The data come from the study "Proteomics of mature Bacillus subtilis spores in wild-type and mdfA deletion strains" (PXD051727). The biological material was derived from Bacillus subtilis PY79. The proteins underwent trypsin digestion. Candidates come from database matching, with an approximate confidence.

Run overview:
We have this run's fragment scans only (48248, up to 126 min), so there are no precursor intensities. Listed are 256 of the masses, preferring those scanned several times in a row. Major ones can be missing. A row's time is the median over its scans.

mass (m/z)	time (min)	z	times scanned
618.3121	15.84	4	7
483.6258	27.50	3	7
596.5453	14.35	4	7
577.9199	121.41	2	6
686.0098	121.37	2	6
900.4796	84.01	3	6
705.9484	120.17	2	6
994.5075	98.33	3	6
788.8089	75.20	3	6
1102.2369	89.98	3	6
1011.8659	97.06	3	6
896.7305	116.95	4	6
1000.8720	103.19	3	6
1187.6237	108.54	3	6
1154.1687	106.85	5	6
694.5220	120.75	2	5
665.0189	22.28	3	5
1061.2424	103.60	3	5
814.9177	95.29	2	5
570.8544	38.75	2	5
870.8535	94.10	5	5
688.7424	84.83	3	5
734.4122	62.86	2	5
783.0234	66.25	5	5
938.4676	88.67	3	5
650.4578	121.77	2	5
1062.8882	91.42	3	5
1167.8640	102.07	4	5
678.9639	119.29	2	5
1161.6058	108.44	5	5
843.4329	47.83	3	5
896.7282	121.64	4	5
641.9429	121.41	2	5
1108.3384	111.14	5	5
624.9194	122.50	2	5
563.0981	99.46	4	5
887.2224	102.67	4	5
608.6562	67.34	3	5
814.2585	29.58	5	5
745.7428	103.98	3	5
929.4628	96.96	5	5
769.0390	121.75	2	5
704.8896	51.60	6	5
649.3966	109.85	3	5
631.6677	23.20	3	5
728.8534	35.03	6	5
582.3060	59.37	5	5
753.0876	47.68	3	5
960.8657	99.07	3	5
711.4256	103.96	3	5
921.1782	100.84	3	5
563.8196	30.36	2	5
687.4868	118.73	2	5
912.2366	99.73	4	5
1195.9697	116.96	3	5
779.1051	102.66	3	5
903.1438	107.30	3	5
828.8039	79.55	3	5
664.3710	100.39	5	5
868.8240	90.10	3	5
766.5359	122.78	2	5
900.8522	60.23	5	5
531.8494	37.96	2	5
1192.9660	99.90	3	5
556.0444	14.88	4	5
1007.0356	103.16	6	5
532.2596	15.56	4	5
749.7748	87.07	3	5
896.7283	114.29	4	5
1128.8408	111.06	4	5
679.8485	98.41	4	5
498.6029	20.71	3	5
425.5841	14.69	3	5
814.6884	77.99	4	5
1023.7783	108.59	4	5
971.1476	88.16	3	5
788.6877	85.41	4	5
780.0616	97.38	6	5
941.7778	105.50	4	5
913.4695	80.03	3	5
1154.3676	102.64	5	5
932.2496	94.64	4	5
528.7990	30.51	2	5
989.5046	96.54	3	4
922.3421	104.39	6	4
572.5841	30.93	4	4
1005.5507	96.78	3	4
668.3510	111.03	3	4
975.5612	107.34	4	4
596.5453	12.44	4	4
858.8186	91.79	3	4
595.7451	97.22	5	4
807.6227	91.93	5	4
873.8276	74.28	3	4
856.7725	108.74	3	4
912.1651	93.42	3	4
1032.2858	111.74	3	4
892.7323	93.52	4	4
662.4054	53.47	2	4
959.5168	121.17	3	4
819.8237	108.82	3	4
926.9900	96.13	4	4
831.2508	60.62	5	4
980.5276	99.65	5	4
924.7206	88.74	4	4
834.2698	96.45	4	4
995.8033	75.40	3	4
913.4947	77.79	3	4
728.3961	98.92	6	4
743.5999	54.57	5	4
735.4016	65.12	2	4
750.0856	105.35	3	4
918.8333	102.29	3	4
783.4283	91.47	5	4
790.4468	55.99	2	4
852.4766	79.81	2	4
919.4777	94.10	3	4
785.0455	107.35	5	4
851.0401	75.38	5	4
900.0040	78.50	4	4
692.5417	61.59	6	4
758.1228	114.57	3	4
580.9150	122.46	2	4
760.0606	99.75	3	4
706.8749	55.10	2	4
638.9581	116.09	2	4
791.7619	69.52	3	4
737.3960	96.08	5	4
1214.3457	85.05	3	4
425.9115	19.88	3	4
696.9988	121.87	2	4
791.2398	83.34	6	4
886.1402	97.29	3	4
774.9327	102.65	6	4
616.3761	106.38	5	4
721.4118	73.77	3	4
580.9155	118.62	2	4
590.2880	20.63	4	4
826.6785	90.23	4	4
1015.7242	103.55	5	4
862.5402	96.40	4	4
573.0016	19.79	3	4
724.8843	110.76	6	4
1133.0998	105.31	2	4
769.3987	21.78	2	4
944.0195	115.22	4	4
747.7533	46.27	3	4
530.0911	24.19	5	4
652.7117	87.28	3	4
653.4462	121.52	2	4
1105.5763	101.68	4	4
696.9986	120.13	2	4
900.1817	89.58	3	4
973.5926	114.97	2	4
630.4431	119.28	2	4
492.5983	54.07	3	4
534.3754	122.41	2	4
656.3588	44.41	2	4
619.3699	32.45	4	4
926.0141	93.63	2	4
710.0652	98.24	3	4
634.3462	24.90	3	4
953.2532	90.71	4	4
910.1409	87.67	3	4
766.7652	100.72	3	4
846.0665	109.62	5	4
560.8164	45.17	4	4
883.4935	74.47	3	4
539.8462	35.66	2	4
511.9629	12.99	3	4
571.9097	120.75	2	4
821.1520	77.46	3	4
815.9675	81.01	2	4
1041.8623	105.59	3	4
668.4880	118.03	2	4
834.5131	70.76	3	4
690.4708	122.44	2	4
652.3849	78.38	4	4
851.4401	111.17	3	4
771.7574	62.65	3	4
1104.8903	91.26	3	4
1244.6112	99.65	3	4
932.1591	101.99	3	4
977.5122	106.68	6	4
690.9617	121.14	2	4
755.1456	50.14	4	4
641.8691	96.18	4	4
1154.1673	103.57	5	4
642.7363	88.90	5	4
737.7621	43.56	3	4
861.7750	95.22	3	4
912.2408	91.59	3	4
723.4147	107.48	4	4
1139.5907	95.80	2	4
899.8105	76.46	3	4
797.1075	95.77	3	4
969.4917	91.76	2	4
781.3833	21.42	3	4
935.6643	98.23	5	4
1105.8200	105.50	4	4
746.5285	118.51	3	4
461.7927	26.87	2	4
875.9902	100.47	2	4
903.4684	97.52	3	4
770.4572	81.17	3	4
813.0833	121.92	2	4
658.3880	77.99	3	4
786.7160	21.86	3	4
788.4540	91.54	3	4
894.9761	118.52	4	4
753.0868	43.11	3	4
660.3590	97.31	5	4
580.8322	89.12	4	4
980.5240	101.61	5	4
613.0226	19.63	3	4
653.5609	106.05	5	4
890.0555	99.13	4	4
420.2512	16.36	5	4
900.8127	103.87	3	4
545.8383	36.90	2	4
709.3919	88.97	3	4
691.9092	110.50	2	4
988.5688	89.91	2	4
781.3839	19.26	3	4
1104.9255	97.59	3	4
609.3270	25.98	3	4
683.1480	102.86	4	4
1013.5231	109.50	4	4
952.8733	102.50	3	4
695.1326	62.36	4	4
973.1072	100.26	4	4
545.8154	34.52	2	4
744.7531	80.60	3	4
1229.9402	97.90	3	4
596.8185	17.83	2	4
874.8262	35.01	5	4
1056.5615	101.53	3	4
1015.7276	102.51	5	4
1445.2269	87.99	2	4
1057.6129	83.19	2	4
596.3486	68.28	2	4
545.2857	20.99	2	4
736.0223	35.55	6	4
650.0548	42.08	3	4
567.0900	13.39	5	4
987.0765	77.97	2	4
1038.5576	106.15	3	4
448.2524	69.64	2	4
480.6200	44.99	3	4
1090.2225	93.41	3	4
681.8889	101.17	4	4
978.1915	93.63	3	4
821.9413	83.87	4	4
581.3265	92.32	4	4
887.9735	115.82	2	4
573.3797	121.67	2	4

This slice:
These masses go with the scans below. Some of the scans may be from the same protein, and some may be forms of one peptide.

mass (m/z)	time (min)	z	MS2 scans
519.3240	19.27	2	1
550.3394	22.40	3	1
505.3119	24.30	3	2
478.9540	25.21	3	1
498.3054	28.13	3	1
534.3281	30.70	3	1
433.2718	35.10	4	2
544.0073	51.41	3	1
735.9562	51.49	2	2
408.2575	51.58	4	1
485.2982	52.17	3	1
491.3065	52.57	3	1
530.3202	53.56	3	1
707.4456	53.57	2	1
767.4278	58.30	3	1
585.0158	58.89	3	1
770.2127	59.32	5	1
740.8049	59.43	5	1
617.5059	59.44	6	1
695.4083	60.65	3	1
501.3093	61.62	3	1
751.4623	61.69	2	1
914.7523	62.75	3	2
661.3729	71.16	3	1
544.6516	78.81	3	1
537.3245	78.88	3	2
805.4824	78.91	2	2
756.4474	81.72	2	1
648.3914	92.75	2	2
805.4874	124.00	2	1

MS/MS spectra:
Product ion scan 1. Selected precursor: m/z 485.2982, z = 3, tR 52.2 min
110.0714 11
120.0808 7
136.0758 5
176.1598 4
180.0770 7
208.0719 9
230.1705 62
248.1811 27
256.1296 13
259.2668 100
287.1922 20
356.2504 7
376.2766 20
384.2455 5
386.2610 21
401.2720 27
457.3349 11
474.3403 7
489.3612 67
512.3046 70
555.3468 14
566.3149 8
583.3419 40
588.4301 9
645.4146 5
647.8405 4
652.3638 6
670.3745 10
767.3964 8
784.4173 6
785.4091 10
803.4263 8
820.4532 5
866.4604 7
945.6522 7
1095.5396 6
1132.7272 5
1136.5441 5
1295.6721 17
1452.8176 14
Best candidate: [+229.1629]-GPQASN[-17.0265]VVK[+229.1629]L
Confidence in the match: 0.65
Identified fragments:
- 230.1705: intact tag
- 287.1922: b1
- 356.2504: a2
- 384.2455: b2
- 489.3612: y2
- 512.3046: b3
- 555.3468: a4
- 566.3149: b4-NH3
- 583.3419: b4
- 588.4301: y3
- 652.3638: b5-H2O
- 670.3745: b5
- 767.3964: b6
- 866.4604: b7

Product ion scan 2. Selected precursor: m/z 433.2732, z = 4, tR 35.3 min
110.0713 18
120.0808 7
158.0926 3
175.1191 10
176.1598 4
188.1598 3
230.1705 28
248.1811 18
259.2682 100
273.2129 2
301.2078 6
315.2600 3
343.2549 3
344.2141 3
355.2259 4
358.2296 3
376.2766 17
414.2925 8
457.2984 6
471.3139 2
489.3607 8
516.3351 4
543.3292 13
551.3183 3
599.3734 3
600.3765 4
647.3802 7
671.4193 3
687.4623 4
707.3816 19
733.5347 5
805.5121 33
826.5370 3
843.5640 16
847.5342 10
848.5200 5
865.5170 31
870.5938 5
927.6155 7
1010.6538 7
Best candidate: [+229.1629]-ALEIM[+15.9949]GHK[+229.1629]K[+229.1629]
Confidence in the match: 0.90
Identified fragments:
- 110.0713: immonium H
- 230.1705: intact tag
- 273.2129: a1
- 301.2078: b1
- 376.2766: y1
- 414.2925: b2
- 543.3292: b3
- 733.5347: y2
- 870.5938: y3
- 927.6155: y4
- 1010.6538: y5-CH4SO

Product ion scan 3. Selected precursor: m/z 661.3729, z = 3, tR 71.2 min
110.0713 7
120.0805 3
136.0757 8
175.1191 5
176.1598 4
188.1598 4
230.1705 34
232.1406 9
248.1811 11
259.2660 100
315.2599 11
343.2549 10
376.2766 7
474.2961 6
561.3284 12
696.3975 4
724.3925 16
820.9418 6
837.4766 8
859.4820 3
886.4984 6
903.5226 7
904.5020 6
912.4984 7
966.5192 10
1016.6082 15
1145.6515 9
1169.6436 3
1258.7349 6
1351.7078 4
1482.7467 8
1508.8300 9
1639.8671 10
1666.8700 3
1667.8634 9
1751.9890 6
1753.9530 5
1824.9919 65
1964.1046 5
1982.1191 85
Best candidate: [+229.1629]-IMSYIEIGK[+229.1629]QEGR
Confidence in the match: 0.90
Identified fragments:
- 136.0757: immonium Y
- 175.1191: y1
- 230.1705: intact tag
- 232.1406: y2
- 315.2599: a1
- 343.2549: b1
- 474.2961: b2
- 561.3284: b3
- 696.3975: a4
- 724.3925: b4
- 837.4766: b5
- 886.4984: y6-NH3
- 903.5226: y6
- 904.5020: b12^2+
- 966.5192: b6
- 1016.6082: y7
- 1145.6515: y8
- 1258.7349: y9
- 1508.8300: y11
- 1639.8671: y12
- 1982.1191: parent

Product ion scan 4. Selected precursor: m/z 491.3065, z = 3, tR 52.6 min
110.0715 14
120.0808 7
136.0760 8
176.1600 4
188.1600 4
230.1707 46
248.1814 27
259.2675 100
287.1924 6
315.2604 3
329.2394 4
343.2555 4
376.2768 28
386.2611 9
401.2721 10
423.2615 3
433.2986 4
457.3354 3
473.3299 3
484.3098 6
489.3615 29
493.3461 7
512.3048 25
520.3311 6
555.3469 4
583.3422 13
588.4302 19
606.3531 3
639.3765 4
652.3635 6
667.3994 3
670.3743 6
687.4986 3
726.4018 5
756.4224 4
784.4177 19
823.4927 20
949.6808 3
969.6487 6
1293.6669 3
Best candidate: [+229.1629]-GPQASNVVK[+229.1629]L with an M+1 precursor
Confidence in the match: 0.99
Identified fragments:
- 230.1707: intact tag
- 287.1924: b1
- 401.2721: y5^2+
- 484.3098: a3
- 489.3615: y2
- 512.3048: b3
- 555.3469: a4
- 583.3422: b4
- 588.4302: y3
- 652.3635: b5-H2O
- 670.3743: b5
- 687.4986: y4
- 756.4224: a6
- 784.4177: b6

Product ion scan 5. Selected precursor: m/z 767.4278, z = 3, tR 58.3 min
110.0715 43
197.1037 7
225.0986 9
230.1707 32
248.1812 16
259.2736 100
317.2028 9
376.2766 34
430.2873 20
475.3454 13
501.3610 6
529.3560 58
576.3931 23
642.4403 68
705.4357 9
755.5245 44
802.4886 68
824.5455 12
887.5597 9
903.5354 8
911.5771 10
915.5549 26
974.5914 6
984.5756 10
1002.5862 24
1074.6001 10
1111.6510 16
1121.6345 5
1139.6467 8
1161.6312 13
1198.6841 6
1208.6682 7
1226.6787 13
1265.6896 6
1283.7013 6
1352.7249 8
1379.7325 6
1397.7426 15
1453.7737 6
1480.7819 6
Best candidate: [+229.1629]-SLVILC[+57.0215]SHSGNTPETVK[+229.1629]
Confidence in the match: 0.99
Identified fragments:
- 110.0715: immonium H
- 197.1037: int(SH-CO)
- 225.0986: int(SH)
- 230.1707: intact tag
- 317.2028: b1
- 376.2766: y1
- 430.2873: b2
- 475.3454: y2
- 501.3610: a3
- 529.3560: b3
- 576.3931: y3
- 642.4403: b4
- 705.4357: y4
- 755.5245: b5
- 802.4886: y5
- 887.5597: a6
- 903.5354: y6
- 915.5549: b6
- 974.5914: a7
- 984.5756: b7-H2O
- 1002.5862: b7
- 1074.6001: y8
- 1111.6510: a8
- 1121.6345: b8-H2O
- 1139.6467: b8
- 1161.6312: y9
- 1198.6841: a9
- 1208.6682: b9-H2O
- 1226.6787: b9
- 1265.6896: b10-H2O
- 1283.7013: b10
- 1379.7325: b11-H2O
- 1397.7426: b11
- 1480.7819: b12-H2O

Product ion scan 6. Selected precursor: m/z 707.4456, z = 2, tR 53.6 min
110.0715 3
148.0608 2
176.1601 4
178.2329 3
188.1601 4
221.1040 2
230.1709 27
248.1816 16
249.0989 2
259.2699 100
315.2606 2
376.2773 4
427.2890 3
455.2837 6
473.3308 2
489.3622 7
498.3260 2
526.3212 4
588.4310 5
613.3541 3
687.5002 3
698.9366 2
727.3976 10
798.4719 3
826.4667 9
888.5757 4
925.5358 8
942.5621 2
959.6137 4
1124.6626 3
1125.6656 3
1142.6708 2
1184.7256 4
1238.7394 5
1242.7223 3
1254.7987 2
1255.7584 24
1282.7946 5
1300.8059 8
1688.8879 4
Best candidate: [+229.1629]-PQASNVVK[+229.1629]L
Confidence in the match: 0.99
Identified fragments:
- 230.1709: intact tag
- 427.2890: a2
- 455.2837: b2
- 489.3622: y2
- 498.3260: a3
- 526.3212: b3
- 588.4310: y3
- 613.3541: b4
- 687.5002: y4
- 698.9366: parent-NH3^2+
- 727.3976: b5
- 798.4719: a6
- 826.4667: b6
- 888.5757: y6
- 925.5358: b7
- 959.6137: y7
- 1254.7987: a8
- 1282.7946: b8

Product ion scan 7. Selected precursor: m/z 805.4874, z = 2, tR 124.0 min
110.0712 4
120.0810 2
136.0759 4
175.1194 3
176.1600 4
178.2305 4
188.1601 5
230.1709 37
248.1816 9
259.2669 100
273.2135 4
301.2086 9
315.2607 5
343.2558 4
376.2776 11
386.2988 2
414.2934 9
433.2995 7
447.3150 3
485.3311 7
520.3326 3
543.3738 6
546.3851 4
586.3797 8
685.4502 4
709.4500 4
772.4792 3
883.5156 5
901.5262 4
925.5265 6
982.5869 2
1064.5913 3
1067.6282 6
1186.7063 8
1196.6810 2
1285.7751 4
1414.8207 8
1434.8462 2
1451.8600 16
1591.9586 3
Best candidate: [+229.1629]-ALATVSEYLGK[+229.1629]
Confidence in the match: 0.90
Identified fragments:
- 136.0759: immonium Y
- 230.1709: intact tag
- 273.2135: a1
- 301.2086: b1
- 376.2776: y1
- 386.2988: a2
- 414.2934: b2
- 433.2995: y2
- 485.3311: b3
- 546.3851: y3
- 586.3797: b4
- 685.4502: b5
- 709.4500: y4
- 772.4792: b6
- 883.5156: b7-H2O
- 901.5262: b7
- 925.5265: y6
- 1064.5913: b8
- 1196.6810: y9

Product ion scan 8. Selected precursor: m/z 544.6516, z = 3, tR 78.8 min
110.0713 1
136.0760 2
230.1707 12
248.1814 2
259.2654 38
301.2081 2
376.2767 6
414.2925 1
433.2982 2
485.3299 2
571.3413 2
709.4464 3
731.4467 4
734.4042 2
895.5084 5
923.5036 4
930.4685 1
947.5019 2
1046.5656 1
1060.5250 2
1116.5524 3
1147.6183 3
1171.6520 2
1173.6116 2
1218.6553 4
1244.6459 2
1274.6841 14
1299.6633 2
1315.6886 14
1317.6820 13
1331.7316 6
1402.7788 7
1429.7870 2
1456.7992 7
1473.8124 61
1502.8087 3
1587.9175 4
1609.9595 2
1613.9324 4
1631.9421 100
Best candidate: [+229.1629]-ALATVSEYLGK[+229.1629] + a sodium ion in place of a proton (+21.982 Da) (site open)
Confidence in the match: 0.40
Identified fragments:
- 136.0760: immonium Y
- 230.1707: intact tag
- 301.2081: b1
- 376.2767: y1
- 414.2925: b2
- 433.2982: y2
- 485.3299: b3
- 709.4464: y4
- 895.5084: a7
- 923.5036: b7
- 930.4685: y6-NH3
- 947.5019: y6
- 1046.5656: y7
- 1147.6183: y8
- 1218.6553: y9
- 1331.7316: y10
- 1631.9421: parent

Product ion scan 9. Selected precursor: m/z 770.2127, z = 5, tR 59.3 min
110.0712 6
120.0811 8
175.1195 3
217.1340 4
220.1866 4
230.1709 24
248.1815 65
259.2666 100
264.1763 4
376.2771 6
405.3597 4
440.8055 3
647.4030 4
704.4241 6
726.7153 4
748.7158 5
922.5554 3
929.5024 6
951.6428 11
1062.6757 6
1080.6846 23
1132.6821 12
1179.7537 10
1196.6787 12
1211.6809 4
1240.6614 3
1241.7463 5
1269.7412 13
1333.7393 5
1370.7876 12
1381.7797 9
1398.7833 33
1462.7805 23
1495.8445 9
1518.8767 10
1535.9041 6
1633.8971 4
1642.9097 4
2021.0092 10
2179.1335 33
Best candidate: [+229.1629]-M[+15.9949]TTPYK[+229.1629]HEPFTNFQDQNNVEAFK[+229.1629]K[+229.1629]
Confidence in the match: 0.90
Identified fragments:
- 110.0712: immonium H
- 120.0811: immonium F
- 230.1709: intact tag
- 376.2771: y1
- 440.8055: y3^2+
- 647.4030: y7^2+
- 704.4241: y8^2+
- 951.6428: y4
- 1062.6757: y5-H2O
- 1080.6846: y5
- 1132.6821: b6-CH4SO
- 1179.7537: y6
- 1196.6787: b6
- 1269.7412: b7-CH4SO
- 1333.7393: b7
- 1398.7833: b8-CH4SO
- 1462.7805: b8
- 1495.8445: b9-CH4SO
- 1518.8767: y9-NH3
- 1535.9041: y9
- 1633.8971: y10-NH3
- 1642.9097: b10-CH4SO

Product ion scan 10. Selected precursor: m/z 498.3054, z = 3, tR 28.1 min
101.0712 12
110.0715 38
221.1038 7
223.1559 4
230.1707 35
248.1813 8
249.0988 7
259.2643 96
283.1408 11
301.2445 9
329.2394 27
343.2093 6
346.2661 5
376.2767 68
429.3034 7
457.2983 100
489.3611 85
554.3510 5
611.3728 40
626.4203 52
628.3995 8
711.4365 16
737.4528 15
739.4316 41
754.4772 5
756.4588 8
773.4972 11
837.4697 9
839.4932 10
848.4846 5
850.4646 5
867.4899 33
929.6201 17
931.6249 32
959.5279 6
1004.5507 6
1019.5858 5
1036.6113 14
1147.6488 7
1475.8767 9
Best candidate: [+229.1629]-VQPGQQHLK[+229.1629]
Confidence in the match: 0.99
Identified fragments:
- 101.0712: immonium Q
- 110.0715: immonium H
- 230.1707: intact tag
- 283.1408: int(QPG)
- 301.2445: a1
- 329.2394: b1
- 376.2767: y1
- 429.3034: a2
- 457.2983: b2
- 489.3611: y2
- 554.3510: b3
- 611.3728: b4
- 626.4203: y3
- 711.4365: a5
- 737.4528: y4-NH3
- 739.4316: b5
- 754.4772: y4
- 839.4932: a6
- 850.4646: b6-NH3
- 867.4899: b6
- 1004.5507: b7
- 1019.5858: y7-NH3
- 1036.6113: y7
- 1147.6488: y8-NH3

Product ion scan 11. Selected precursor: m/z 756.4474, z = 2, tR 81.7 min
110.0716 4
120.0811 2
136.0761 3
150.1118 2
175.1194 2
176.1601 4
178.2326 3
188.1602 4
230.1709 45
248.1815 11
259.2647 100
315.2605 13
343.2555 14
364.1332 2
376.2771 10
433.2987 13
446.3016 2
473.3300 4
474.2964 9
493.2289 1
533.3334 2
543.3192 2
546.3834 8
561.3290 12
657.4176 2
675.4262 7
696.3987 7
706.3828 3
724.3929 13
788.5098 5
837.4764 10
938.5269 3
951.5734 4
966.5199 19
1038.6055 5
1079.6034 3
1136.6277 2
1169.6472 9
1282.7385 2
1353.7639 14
Against scan 3, the neutral mass is about 470.22 Da lighter. The peaks in common include that scan's b1, b2, b3, b4, b5 and b6. Moved by the same mass: scan 3's y6 to 433.2987 (y2 here), y7 to 546.3834 (y3 here), y8 to 675.4262 (y4 here), y9 to 788.5098 (y5 here), y11 to 1038.6055 (y7 here).
Best candidate: [+229.1629]-IMSYIEIGK[+229.1629]
Confidence in the match: 0.99
Identified fragments:
- 136.0761: immonium Y
- 230.1709: intact tag
- 315.2605: a1
- 343.2555: b1
- 376.2771: y1
- 433.2987: y2
- 446.3016: a2
- 474.2964: b2
- 493.2289: int(SYIE)
- 533.3334: a3
- 543.3192: b3-H2O
- 546.3834: y3
- 561.3290: b3
- 657.4176: y4-H2O
- 675.4262: y4
- 696.3987: a4
- 706.3828: b4-H2O
- 724.3929: b4
- 788.5098: y5
- 837.4764: b5
- 938.5269: a6
- 951.5734: y6
- 966.5199: b6
- 1038.6055: y7
- 1079.6034: b7
- 1136.6277: b8
- 1169.6472: y8

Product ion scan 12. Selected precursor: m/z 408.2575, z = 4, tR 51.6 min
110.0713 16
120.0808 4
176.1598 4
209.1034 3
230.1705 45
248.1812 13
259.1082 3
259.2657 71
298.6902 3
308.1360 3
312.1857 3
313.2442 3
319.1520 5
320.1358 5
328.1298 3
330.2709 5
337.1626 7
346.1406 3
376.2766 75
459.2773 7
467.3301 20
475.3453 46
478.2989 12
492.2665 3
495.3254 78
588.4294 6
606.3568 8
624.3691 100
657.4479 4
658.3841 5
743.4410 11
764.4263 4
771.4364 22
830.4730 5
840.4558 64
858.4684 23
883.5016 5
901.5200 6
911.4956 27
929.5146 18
Best candidate: K[+229.1629]HEFSALLVK[+229.1629]
Confidence in the match: 0.99
Identified fragments:
- 110.0713: immonium H
- 120.0808: immonium F
- 230.1705: intact tag
- 330.2709: a1
- 376.2766: y1
- 467.3301: a2
- 475.3453: y2
- 478.2989: b2-NH3
- 495.3254: b2
- 588.4294: y3
- 606.3568: b3-H2O
- 624.3691: b3
- 743.4410: a4
- 771.4364: b4
- 830.4730: a5
- 840.4558: b5-H2O
- 858.4684: b5
- 911.4956: b6-H2O
- 929.5146: b6

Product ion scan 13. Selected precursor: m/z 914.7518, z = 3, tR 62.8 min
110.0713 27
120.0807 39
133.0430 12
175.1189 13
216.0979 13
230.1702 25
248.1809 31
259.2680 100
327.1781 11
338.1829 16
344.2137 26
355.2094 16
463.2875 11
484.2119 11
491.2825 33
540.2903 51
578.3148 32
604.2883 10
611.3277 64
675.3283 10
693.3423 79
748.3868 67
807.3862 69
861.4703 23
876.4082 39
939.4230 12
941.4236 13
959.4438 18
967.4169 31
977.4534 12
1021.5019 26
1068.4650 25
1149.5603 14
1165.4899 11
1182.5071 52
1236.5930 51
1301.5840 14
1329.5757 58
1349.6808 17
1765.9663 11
Best candidate: [+229.1629]-NFSDNC[+57.0215]TNFISQC[+57.0215]LHAGGAPM[+15.9949]R
Confidence in the match: 0.99
Identified fragments:
- 110.0713: immonium H
- 120.0807: immonium F
- 133.0430: immonium C(cam)
- 175.1189: y1
- 216.0979: int(TN)
- 230.1702: intact tag
- 344.2137: b1
- 355.2094: y3-CH4SO
- 463.2875: a2
- 491.2825: b2
- 540.2903: y6-CH4SO
- 578.3148: b3
- 604.2883: y6
- 611.3277: y7-CH4SO
- 675.3283: y7
- 693.3423: b4
- 748.3868: y8-CH4SO
- 807.3862: b5
- 861.4703: y9-CH4SO
- 939.4230: a6
- 967.4169: b6
- 1021.5019: y10-CH4SO
- 1068.4650: b7
- 1149.5603: y11-CH4SO
- 1165.4899: b8-NH3
- 1182.5071: b8
- 1236.5930: y12-CH4SO
- 1301.5840: a9
- 1329.5757: b9
- 1349.6808: y13-CH4SO

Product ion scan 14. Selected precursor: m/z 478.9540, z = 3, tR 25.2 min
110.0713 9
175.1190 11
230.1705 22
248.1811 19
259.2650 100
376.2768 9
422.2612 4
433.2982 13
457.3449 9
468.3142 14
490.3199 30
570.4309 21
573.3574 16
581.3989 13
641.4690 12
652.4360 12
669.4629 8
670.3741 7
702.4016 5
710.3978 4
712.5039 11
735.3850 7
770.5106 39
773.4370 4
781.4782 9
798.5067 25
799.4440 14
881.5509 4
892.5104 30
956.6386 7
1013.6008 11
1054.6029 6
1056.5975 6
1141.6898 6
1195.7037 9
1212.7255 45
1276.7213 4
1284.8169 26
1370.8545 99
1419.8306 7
Best candidate: [+229.1629]-RVIAEM[+15.9949]GGK[+229.1629]
Confidence in the match: 0.99
Identified fragments:
- 230.1705: intact tag
- 376.2768: y1
- 433.2982: y2
- 457.3449: a2
- 468.3142: b2-NH3
- 490.3199: y3
- 570.4309: a3
- 573.3574: y4-CH4SO
- 581.3989: b3-NH3
- 641.4690: a4
- 652.4360: b4-NH3
- 669.4629: b4
- 702.4016: y5-CH4SO
- 770.5106: a5
- 773.4370: y6-CH4SO
- 781.4782: b5-NH3
- 798.5067: b5

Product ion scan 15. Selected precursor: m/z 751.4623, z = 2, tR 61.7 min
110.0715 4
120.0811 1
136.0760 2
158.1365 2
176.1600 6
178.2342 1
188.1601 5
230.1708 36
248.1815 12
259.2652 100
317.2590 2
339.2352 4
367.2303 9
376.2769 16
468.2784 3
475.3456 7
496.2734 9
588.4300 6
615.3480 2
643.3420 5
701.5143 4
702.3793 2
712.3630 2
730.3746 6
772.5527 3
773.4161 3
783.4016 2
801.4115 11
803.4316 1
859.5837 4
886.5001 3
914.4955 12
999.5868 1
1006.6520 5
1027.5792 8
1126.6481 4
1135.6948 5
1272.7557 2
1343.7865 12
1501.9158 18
Against scan 12, the neutral mass is about 128.09 Da lighter. Shared peaks include that scan's y1, y2 and y3. Shifted by that mass: that scan's b2 to 367.2303 (b1 here), b3 to 496.2734 (b2 here), b4 to 643.3420 (b3 here), b5 to 730.3746 (b4 here), b6 to 801.4115 (b5 here).
Best candidate: [+229.1629]-HEFSALLVK[+229.1629]
Confidence in the match: 0.99
Identified fragments:
- 110.0715: immonium H
- 120.0811: immonium F
- 230.1708: intact tag
- 339.2352: a1
- 367.2303: b1
- 376.2769: y1
- 468.2784: a2
- 475.3456: y2
- 496.2734: b2
- 588.4300: y3
- 615.3480: a3
- 643.3420: b3
- 701.5143: y4
- 702.3793: a4
- 712.3630: b4-H2O
- 730.3746: b4
- 772.5527: y5
- 773.4161: a5
- 783.4016: b5-H2O
- 801.4115: b5
- 859.5837: y6
- 886.5001: a6
- 914.4955: b6
- 999.5868: a7
- 1006.6520: y7
- 1027.5792: b7
- 1126.6481: b8
- 1135.6948: y8
- 1501.9158: parent

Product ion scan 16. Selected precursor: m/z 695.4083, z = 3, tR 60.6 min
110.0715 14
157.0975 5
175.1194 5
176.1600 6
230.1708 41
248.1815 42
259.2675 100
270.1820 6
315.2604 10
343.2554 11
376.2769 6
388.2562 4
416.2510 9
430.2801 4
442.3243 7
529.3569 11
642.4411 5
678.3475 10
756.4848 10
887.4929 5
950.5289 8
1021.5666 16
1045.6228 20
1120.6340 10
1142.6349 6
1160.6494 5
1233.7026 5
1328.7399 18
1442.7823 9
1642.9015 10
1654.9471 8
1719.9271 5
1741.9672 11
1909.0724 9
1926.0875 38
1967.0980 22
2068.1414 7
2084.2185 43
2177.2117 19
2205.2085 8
Best candidate: [+229.1629]-IVSINPADK[+229.1629]EEVVGR
Confidence in the match: 0.99
Identified fragments:
- 175.1194: y1
- 230.1708: intact tag
- 315.2604: a1
- 343.2554: b1
- 430.2801: y4
- 442.3243: b2
- 529.3569: b3
- 642.4411: b4
- 756.4848: b5
- 1045.6228: y7
- 1142.6349: y8-H2O
- 1160.6494: y8
- 1328.7399: y10
- 1442.7823: y11
- 1642.9015: y13
- 1654.9471: b11
- 1741.9672: y14
- 2084.2185: parent

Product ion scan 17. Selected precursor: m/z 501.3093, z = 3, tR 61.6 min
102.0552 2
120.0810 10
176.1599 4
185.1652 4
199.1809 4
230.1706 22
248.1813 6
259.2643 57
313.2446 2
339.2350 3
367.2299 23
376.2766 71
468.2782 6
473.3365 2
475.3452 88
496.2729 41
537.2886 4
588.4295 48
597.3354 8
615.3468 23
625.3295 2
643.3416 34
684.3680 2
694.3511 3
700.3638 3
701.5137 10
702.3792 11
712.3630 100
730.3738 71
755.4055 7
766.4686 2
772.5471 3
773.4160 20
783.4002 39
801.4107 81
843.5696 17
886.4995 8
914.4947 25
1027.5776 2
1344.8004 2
The same neutral mass as scan 15, in a different charge state and at about the same time. Shared peaks include scan 15's b5, b6, b7, y1, y2, y3, y4 and y5.
Best candidate: [+229.1629]-HEFSALLVK[+229.1629]
Confidence in the match: 0.99
Identified fragments:
- 102.0552: immonium E
- 120.0810: immonium F
- 230.1706: intact tag
- 339.2350: a1
- 367.2299: b1
- 376.2766: y1
- 468.2782: a2
- 475.3452: y2
- 496.2729: b2
- 588.4295: y3
- 615.3468: a3
- 625.3295: b3-H2O
- 643.3416: b3
- 701.5137: y4
- 702.3792: a4
- 712.3630: b4-H2O
- 730.3738: b4
- 772.5471: y5
- 773.4160: a5
- 783.4002: b5-H2O
- 801.4107: b5
- 886.4995: a6
- 914.4947: b6
- 1027.5776: b7

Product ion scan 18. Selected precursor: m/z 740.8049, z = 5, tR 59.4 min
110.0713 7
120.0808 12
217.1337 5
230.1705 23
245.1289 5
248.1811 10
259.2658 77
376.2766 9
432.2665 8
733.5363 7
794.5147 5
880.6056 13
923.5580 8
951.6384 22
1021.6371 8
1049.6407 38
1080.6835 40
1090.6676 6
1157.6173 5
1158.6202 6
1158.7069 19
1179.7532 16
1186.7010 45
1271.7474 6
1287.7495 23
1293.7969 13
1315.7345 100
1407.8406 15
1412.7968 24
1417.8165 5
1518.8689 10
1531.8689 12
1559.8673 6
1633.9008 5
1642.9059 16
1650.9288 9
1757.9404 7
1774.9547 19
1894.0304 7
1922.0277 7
Compared with scan 9, this peptide measures about 147.04 Da lighter. Recurring here: scan 9's y1, y4, y5 and y6. Moved by the same mass: scan 9's b6 to 1049.6407 (b5 here), b7 to 1186.7010 (b6 here), b8 to 1315.7345 (b7 here).
Best candidate: [+229.1629]-TTPYK[+229.1629]HEPFTNFQDQNNVEAFK[+229.1629]K[+229.1629]
Confidence in the match: 0.99
Identified fragments:
- 110.0713: immonium H
- 120.0808: immonium F
- 217.1337: int(PF-CO)
- 230.1705: intact tag
- 245.1289: int(PF)
- 376.2766: y1
- 432.2665: b2
- 733.5363: y2
- 880.6056: y3
- 951.6384: y4
- 1049.6407: b5
- 1080.6835: y5
- 1158.7069: a6
- 1179.7532: y6
- 1186.7010: b6
- 1287.7495: a7
- 1293.7969: y7
- 1315.7345: b7
- 1407.8406: y8
- 1412.7968: b8
- 1518.8689: y9-NH3
- 1531.8689: a9
- 1559.8673: b9
- 1633.9008: y10-NH3
- 1642.9059: b10-H2O
- 1650.9288: y10
- 1757.9404: b11-NH3
- 1774.9547: b11
- 1894.0304: a12
- 1922.0277: b12

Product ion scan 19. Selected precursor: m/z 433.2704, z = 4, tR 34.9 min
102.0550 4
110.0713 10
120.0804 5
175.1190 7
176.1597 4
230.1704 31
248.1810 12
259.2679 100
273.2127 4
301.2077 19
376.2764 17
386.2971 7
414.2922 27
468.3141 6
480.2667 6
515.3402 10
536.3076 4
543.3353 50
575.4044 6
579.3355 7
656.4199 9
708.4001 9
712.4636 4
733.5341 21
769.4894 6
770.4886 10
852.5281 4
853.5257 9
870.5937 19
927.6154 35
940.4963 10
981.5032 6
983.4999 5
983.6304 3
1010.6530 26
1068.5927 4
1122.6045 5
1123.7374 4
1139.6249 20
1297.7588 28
Same precursor as scan 2 and at about the same time. Shared peaks include that scan's b1, b2, b3, y1, y2, y3 and y4.
Best candidate: [+229.1629]-ALEIM[+15.9949]GHK[+229.1629]K[+229.1629]
Confidence in the match: 0.99
Identified fragments:
- 102.0550: immonium E
- 110.0713: immonium H
- 230.1704: intact tag
- 273.2127: a1
- 301.2077: b1
- 376.2764: y1
- 386.2971: a2
- 414.2922: b2
- 515.3402: a3
- 543.3353: b3
- 656.4199: b4
- 733.5341: y2
- 870.5937: y3
- 927.6154: y4
- 1010.6530: y5-CH4SO
- 1123.7374: y6-CH4SO

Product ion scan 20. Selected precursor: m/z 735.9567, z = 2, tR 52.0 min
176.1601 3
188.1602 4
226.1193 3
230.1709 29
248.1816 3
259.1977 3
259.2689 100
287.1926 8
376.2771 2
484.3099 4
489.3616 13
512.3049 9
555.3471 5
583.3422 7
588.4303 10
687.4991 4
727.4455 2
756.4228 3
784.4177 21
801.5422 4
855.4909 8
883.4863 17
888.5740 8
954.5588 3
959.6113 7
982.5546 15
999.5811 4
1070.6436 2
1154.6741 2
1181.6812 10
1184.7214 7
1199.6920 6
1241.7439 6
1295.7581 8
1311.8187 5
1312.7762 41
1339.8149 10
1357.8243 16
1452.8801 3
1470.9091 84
Against scan 6, this peptide measures about 57.02 Da heavier. Shared peaks include that scan's y2, y3, y4, y6 and y7. Moved by the same mass: scan 6's b2 to 512.3049 (b3 here), b3 to 583.3422 (b4 here), b5 to 784.4177 (b6 here), b6 to 883.4863 (b7 here), b7 to 982.5546 (b8 here).
Best candidate: [+229.1629]-GPQASNVVK[+229.1629]L
Confidence in the match: 0.99
Identified fragments:
- 230.1709: intact tag
- 259.1977: a1
- 287.1926: b1
- 484.3099: a3
- 489.3616: y2
- 512.3049: b3
- 555.3471: a4
- 583.3422: b4
- 588.4303: y3
- 687.4991: y4
- 727.4455: parent-NH3^2+
- 756.4228: a6
- 784.4177: b6
- 801.5422: y5
- 855.4909: a7
- 883.4863: b7
- 888.5740: y6
- 954.5588: a8
- 959.6113: y7
- 982.5546: b8
- 1070.6436: y8-NH3
- 1184.7214: y9
- 1311.8187: a9
- 1339.8149: b9
- 1470.9091: parent

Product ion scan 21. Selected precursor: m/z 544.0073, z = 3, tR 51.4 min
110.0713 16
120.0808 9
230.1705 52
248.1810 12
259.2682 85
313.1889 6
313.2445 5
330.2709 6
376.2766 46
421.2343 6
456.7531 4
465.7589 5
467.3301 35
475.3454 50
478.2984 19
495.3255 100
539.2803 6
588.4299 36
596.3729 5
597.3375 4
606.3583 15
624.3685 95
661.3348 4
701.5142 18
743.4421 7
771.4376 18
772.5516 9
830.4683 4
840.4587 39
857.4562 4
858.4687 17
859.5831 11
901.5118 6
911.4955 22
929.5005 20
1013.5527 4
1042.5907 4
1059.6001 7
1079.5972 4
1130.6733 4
The same neutral mass as scan 12, at another charge and at about the same time. Shared peaks include that scan's b2, b3, b4, b5, b6, y1, y2 and y3.
Best candidate: K[+229.1629]HEFSALLVK[+229.1629]
Confidence in the match: 0.99
Identified fragments:
- 110.0713: immonium H
- 120.0808: immonium F
- 230.1705: intact tag
- 330.2709: a1
- 376.2766: y1
- 467.3301: a2
- 475.3454: y2
- 478.2984: b2-NH3
- 495.3255: b2
- 588.4299: y3
- 596.3729: a3
- 606.3583: b3-H2O
- 624.3685: b3
- 701.5142: y4
- 743.4421: a4
- 771.4376: b4
- 772.5516: y5
- 840.4587: b5-H2O
- 858.4687: b5
- 859.5831: y6
- 901.5118: a6
- 911.4955: b6-H2O
- 929.5005: b6
- 1042.5907: b7

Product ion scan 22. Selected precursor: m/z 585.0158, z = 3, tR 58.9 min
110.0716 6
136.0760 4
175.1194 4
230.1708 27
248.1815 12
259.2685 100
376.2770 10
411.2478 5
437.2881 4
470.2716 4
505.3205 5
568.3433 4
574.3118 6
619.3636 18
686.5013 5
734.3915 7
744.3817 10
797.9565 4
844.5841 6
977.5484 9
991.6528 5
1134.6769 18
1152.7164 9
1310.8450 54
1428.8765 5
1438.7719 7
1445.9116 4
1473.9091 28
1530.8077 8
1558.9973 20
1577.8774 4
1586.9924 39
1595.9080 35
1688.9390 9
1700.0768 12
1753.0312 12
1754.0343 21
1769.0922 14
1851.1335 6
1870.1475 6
Best candidate: [+229.1629]-VK[+229.1629]WFN[+0.9840]NEK[+229.1629]
Confidence in the match: 0.85
Identified fragments:
- 230.1708: intact tag
- 376.2770: y1
- 505.3205: y2
- 619.3636: y3
- 686.5013: b2
- 734.3915: y4
- 844.5841: a3
- 1134.6769: b5
- 1753.0312: parent
- 1754.0343: parent 13C

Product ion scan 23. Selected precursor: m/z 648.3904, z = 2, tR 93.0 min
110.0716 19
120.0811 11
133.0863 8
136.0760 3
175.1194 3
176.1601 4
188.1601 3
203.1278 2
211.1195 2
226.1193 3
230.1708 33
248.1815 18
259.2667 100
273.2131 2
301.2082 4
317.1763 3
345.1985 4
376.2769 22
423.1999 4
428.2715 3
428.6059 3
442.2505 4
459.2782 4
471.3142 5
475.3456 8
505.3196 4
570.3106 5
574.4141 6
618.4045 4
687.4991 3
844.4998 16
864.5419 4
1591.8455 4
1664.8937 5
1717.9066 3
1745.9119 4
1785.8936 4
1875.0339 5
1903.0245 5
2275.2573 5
Best candidate: no peptide assigned

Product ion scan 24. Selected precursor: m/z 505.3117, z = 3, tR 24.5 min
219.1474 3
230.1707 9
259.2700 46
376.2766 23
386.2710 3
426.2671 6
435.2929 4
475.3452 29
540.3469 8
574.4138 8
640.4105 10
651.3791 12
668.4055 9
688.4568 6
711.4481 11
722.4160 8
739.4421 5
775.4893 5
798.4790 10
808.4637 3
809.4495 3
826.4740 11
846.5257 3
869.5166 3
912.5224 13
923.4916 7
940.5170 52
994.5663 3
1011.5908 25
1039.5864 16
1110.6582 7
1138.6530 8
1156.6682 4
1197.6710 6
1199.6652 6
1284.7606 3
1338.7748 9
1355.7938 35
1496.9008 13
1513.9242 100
Best candidate: [+229.1629]-RGPQASNVVK[+229.1629]
Confidence in the match: 0.99
Identified fragments:
- 230.1707: intact tag
- 376.2766: y1
- 386.2710: b1
- 426.2671: b2-NH3
- 475.3452: y2
- 540.3469: b3
- 574.4138: y3
- 640.4105: a4
- 651.3791: b4-NH3
- 668.4055: b4
- 688.4568: y4
- 711.4481: a5
- 722.4160: b5-NH3
- 739.4421: b5
- 775.4893: y5
- 798.4790: a6
- 808.4637: b6-H2O
- 809.4495: b6-NH3
- 826.4740: b6
- 846.5257: y6
- 912.5224: a7
- 923.4916: b7-NH3
- 940.5170: b7
- 1011.5908: a8
- 1039.5864: b8
- 1110.6582: y9-H2O
- 1138.6530: b9
- 1513.9242: parent

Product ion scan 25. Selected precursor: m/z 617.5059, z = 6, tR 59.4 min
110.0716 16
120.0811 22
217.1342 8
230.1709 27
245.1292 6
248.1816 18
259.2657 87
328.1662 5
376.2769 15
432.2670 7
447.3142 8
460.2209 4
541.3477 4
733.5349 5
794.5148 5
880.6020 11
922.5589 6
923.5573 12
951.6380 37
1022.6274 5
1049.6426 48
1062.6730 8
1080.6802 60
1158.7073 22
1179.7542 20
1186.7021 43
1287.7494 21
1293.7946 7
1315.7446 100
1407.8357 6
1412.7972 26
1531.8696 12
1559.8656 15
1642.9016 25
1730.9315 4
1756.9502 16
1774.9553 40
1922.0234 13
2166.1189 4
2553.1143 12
Same neutral mass as scan 18, at another charge and at about the same time. Recurring here: that scan's y1, y2, y3, y4, y5, y6, y7 and y8.
Best candidate: [+229.1629]-TTPYK[+229.1629]HEPFTNFQDQNNVEAFK[+229.1629]K[+229.1629]
Confidence in the match: 0.99
Identified fragments:
- 110.0716: immonium H
- 120.0811: immonium F
- 217.1342: int(PF-CO)
- 230.1709: intact tag
- 245.1292: int(PF)
- 376.2769: y1
- 432.2670: b2
- 460.2209: int(PFTN)
- 733.5349: y2
- 880.6020: y3
- 951.6380: y4
- 1049.6426: b5
- 1062.6730: y5-H2O
- 1080.6802: y5
- 1158.7073: a6
- 1179.7542: y6
- 1186.7021: b6
- 1287.7494: a7
- 1293.7946: y7
- 1315.7446: b7
- 1407.8357: y8
- 1412.7972: b8
- 1531.8696: a9
- 1559.8656: b9
- 1642.9016: b10-H2O
- 1756.9502: b11-H2O
- 1774.9553: b11
- 1922.0234: b12

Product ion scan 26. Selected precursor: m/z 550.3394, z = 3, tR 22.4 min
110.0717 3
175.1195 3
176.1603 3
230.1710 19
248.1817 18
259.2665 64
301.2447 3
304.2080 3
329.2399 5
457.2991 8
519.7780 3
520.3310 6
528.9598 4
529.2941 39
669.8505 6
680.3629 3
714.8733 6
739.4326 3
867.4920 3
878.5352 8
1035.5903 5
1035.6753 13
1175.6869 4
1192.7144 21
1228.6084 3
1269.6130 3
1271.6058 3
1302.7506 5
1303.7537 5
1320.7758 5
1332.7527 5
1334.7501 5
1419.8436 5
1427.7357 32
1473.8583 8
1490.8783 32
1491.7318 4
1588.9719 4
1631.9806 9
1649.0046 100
Compared with scan 10, this peptide measures about 156.10 Da heavier. Shared peaks include scan 10's b1, b2, b5 and b6. Shifted by that mass: scan 10's y7 to 1192.7144 (y8 here).
Best candidate: [+229.1629]-VQPGQQHLK[+229.1629]R
Confidence in the match: 0.90
Identified fragments:
- 110.0717: immonium H
- 175.1195: y1
- 230.1710: intact tag
- 301.2447: a1
- 329.2399: b1
- 457.2991: b2
- 739.4326: b5
- 867.4920: b6
- 1175.6869: y8-NH3
- 1192.7144: y8
- 1303.7537: y9-NH3
- 1320.7758: y9
- 1649.0046: parent

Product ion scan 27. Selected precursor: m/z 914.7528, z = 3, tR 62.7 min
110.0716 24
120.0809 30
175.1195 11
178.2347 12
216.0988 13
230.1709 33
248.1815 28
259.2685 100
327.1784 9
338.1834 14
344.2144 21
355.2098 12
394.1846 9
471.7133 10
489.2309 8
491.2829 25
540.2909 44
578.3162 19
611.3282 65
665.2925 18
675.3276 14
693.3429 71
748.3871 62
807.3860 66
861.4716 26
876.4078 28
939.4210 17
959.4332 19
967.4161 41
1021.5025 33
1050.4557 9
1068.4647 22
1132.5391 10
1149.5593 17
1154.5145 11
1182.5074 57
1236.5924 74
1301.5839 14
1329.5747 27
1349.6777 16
Same precursor as scan 13 and at about the same time. Shared peaks include scan 13's b4, b5, b6, b7, b8, b9, y1 and y7.
Best candidate: [+229.1629]-NFSDNC[+57.0215]TNFISQC[+57.0215]LHAGGAPM[+15.9949]R
Confidence in the match: 0.99
Identified fragments:
- 110.0716: immonium H
- 120.0809: immonium F
- 175.1195: y1
- 230.1709: intact tag
- 344.2144: b1
- 355.2098: y3-CH4SO
- 491.2829: b2
- 540.2909: y6-CH4SO
- 578.3162: b3
- 611.3282: y7-CH4SO
- 675.3276: y7
- 693.3429: b4
- 748.3871: y8-CH4SO
- 807.3860: b5
- 861.4716: y9-CH4SO
- 939.4210: a6
- 959.4332: y17-H2O^2+
- 967.4161: b6
- 1021.5025: y10-CH4SO
- 1050.4557: b7-H2O
- 1068.4647: b7
- 1149.5593: y11-CH4SO
- 1154.5145: a8
- 1182.5074: b8
- 1236.5924: y12-CH4SO
- 1301.5839: a9
- 1329.5747: b9
- 1349.6777: y13-CH4SO

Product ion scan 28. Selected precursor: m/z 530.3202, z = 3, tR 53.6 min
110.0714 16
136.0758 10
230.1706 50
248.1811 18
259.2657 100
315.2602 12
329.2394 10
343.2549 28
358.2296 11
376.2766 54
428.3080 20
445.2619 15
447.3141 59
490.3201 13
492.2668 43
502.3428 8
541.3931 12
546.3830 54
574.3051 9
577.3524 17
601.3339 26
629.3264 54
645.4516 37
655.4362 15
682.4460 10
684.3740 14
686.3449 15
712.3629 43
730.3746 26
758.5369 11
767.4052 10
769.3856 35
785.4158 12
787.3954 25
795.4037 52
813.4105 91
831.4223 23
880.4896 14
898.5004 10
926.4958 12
Best candidate: [+229.1629]-FN[+0.9840]HTTIVVAK[+229.1629]
Confidence in the match: 0.98
Identified fragments:
- 110.0714: immonium H
- 230.1706: intact tag
- 376.2766: y1
- 447.3141: y2
- 492.2668: b2
- 546.3830: y3
- 601.3339: a3
- 629.3264: b3
- 645.4516: y4
- 712.3629: b4-H2O
- 730.3746: b4
- 758.5369: y5
- 813.4105: b5-H2O
- 831.4223: b5
- 926.4958: b6-H2O

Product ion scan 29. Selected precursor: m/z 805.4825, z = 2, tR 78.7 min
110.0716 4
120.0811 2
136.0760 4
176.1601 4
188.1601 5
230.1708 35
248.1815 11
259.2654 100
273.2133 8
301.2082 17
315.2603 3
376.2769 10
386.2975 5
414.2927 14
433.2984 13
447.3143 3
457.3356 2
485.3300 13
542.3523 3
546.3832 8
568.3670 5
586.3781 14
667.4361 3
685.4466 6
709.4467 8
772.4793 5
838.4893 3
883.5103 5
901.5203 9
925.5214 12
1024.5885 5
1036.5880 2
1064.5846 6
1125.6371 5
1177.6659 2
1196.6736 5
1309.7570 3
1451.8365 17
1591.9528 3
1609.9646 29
Same precursor as scan 7, but 45 min earlier. The peaks in common include that scan's b7, b8, y1, y2, y3, y4, y6 and y9.
Best candidate: [+229.1629]-ALATVSEYLGK[+229.1629]
Confidence in the match: 0.99
Identified fragments:
- 136.0760: immonium Y
- 230.1708: intact tag
- 273.2133: a1
- 301.2082: b1
- 376.2769: y1
- 386.2975: a2
- 414.2927: b2
- 433.2984: y2
- 457.3356: a3
- 485.3300: b3
- 546.3832: y3
- 568.3670: b4-H2O
- 586.3781: b4
- 667.4361: b5-H2O
- 685.4466: b5
- 709.4467: y4
- 772.4793: b6
- 838.4893: y5
- 883.5103: b7-H2O
- 901.5203: b7
- 925.5214: y6
- 1024.5885: y7
- 1036.5880: a8
- 1064.5846: b8
- 1125.6371: y8
- 1177.6659: b9
- 1196.6736: y9
- 1309.7570: y10
- 1609.9646: parent

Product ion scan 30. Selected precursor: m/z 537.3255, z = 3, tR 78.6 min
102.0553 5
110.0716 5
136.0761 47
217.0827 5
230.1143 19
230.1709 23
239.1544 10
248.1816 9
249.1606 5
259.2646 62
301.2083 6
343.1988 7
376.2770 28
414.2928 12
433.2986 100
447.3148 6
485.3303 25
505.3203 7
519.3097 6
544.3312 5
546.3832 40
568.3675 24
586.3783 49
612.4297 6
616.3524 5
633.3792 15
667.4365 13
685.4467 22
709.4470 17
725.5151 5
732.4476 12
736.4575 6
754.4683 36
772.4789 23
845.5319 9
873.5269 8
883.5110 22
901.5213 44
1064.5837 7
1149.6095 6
Same neutral mass as scan 29, at another charge and at about the same time. Shared peaks include that scan's b5, b6, b7, b8, y1, y2, y3 and y4.
Best candidate: [+229.1629]-ALATVSEYLGK[+229.1629]
Confidence in the match: 0.99
Identified fragments:
- 102.0553: immonium E
- 136.0761: immonium Y
- 217.0827: int(SE)
- 230.1709: intact tag
- 301.2083: b1
- 376.2770: y1
- 414.2928: b2
- 433.2986: y2
- 485.3303: b3
- 546.3832: y3
- 568.3675: b4-H2O
- 586.3783: b4
- 667.4365: b5-H2O
- 685.4467: b5
- 709.4470: y4
- 754.4683: b6-H2O
- 772.4789: b6
- 873.5269: a7
- 883.5110: b7-H2O
- 901.5213: b7
- 1064.5837: b8

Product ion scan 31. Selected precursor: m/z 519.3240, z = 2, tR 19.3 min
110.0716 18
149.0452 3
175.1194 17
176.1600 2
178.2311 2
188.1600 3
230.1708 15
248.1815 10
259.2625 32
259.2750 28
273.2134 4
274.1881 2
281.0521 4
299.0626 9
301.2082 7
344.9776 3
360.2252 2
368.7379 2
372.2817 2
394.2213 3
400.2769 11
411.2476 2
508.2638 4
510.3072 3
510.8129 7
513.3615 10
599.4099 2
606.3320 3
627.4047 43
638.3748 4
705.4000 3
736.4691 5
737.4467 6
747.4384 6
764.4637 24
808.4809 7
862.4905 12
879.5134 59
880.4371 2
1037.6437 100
Best candidate: [+229.1629]-AVINHVR
Confidence in the match: 0.99
Identified fragments:
- 110.0716: immonium H
- 175.1194: y1
- 230.1708: intact tag
- 273.2134: a1
- 274.1881: y2
- 301.2082: b1
- 372.2817: a2
- 394.2213: y3-NH3
- 400.2769: b2
- 411.2476: y3
- 508.2638: y4-NH3
- 510.8129: parent-NH3^2+
- 513.3615: b3
- 599.4099: a4
- 627.4047: b4
- 638.3748: y5
- 736.4691: a5
- 737.4467: y6
- 747.4384: b5-NH3
- 764.4637: b5
- 1037.6437: parent

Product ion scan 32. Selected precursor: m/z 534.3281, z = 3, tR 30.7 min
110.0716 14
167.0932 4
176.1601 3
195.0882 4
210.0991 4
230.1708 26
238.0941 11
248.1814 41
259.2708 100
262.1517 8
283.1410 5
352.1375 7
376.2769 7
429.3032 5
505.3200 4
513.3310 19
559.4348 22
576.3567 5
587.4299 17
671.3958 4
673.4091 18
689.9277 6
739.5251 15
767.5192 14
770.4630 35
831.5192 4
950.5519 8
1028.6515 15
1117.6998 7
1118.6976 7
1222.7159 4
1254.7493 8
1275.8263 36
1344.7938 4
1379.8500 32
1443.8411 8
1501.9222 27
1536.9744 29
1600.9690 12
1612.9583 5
Best candidate: [+229.1629]-K[+229.1629]PM[+15.9949]PPAEK[+229.1629]
Confidence in the match: 0.99
Identified fragments:
- 230.1708: intact tag
- 376.2769: y1
- 505.3200: y2
- 559.4348: a1
- 576.3567: y3
- 587.4299: b1
- 673.4091: y4
- 767.5192: b3-CH4SO
- 770.4630: y5
- 831.5192: b3
- 950.5519: y7-CH4SO
- 1600.9690: parent

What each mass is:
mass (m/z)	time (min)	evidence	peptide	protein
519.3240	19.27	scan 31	[+229.1629]-AVINHVR	yhbB
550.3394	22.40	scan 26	[+229.1629]-VQPGQQHLK[+229.1629]R	putC
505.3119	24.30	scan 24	[+229.1629]-RGPQASNVVK[+229.1629]	cspD
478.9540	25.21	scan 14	[+229.1629]-RVIAEM[+15.9949]GGK[+229.1629]	putC (or a close relative)
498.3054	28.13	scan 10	[+229.1629]-VQPGQQHLK[+229.1629]	putC
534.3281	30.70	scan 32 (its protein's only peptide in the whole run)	[+229.1629]-K[+229.1629]PM[+15.9949]PPAEK[+229.1629]	yodH (rests on one peptide)
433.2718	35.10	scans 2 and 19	[+229.1629]-ALEIM[+15.9949]GHK[+229.1629]K[+229.1629]	ansB
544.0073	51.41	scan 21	K[+229.1629]HEFSALLVK[+229.1629]	putC
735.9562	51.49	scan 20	[+229.1629]-GPQASNVVK[+229.1629]L	cspD
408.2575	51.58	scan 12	K[+229.1629]HEFSALLVK[+229.1629]	putC
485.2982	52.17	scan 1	[+229.1629]-GPQASN[-17.0265]VVK[+229.1629]L (uncertain)	cspD, if the peptide is right
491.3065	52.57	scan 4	[+229.1629]-GPQASNVVK[+229.1629]L with an M+1 precursor	cspD
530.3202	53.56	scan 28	[+229.1629]-FN[+0.9840]HTTIVVAK[+229.1629]	yhbB
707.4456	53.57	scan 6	[+229.1629]-PQASNVVK[+229.1629]L	cspD
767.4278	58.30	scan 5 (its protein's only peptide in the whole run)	[+229.1629]-SLVILC[+57.0215]SHSGNTPETVK[+229.1629]	frlB (rests on one peptide)
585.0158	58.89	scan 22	[+229.1629]-VK[+229.1629]WFN[+0.9840]NEK[+229.1629]	cspD
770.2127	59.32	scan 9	[+229.1629]-M[+15.9949]TTPYK[+229.1629]HEPFTNFQDQNNVEAFK[+229.1629]K[+229.1629]	putC
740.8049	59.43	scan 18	[+229.1629]-TTPYK[+229.1629]HEPFTNFQDQNNVEAFK[+229.1629]K[+229.1629]	putC
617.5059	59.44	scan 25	[+229.1629]-TTPYK[+229.1629]HEPFTNFQDQNNVEAFK[+229.1629]K[+229.1629]	putC
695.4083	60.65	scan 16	[+229.1629]-IVSINPADK[+229.1629]EEVVGR	putC
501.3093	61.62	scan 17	[+229.1629]-HEFSALLVK[+229.1629]	putC
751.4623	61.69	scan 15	[+229.1629]-HEFSALLVK[+229.1629]	putC
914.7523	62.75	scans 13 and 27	[+229.1629]-NFSDNC[+57.0215]TNFISQC[+57.0215]LHAGGAPM[+15.9949]R	yhbB
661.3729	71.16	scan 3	[+229.1629]-IMSYIEIGK[+229.1629]QEGR	putC
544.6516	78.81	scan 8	[+229.1629]-ALATVSEYLGK[+229.1629] with a sodium ion in place of a proton (+21.982 Da); the site is not settled (only a guess)	putC, if the peptide is right
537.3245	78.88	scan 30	[+229.1629]-ALATVSEYLGK[+229.1629]	putC
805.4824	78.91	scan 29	[+229.1629]-ALATVSEYLGK[+229.1629]	putC
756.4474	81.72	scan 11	[+229.1629]-IMSYIEIGK[+229.1629]	putC
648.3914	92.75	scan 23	unlabelled	-
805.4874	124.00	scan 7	[+229.1629]-ALATVSEYLGK[+229.1629]	putC

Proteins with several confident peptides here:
- Scans 3, 7, 9, 10, 11, 12, 14, 15, 16, 17, 18, 21, 25, 26, 29 and 30: 11 peptides of 1-pyrroline-5-carboxylate dehydrogenase 2 (putC, P94391). These scans cover residues 1-35, 52-66, 112-121, 273-290 and 371-383 of its 515 residues. 1 of the peptides could also come from a close relative. Scan 8 may belong here too.
- Scans 4, 6, 20, 22 and 24: 4 peptides of Cold shock protein CspD (cspD, P51777). These scans cover residues 6-13 and 56-66 of its 66 residues. Scan 1 may belong here too.
- Scans 13, 27, 28 and 31: 3 peptides of Uncharacterized protein YhbB (yhbB, O31589). These scans cover residues 61-67, 171-192 and 256-265 of its 311 residues.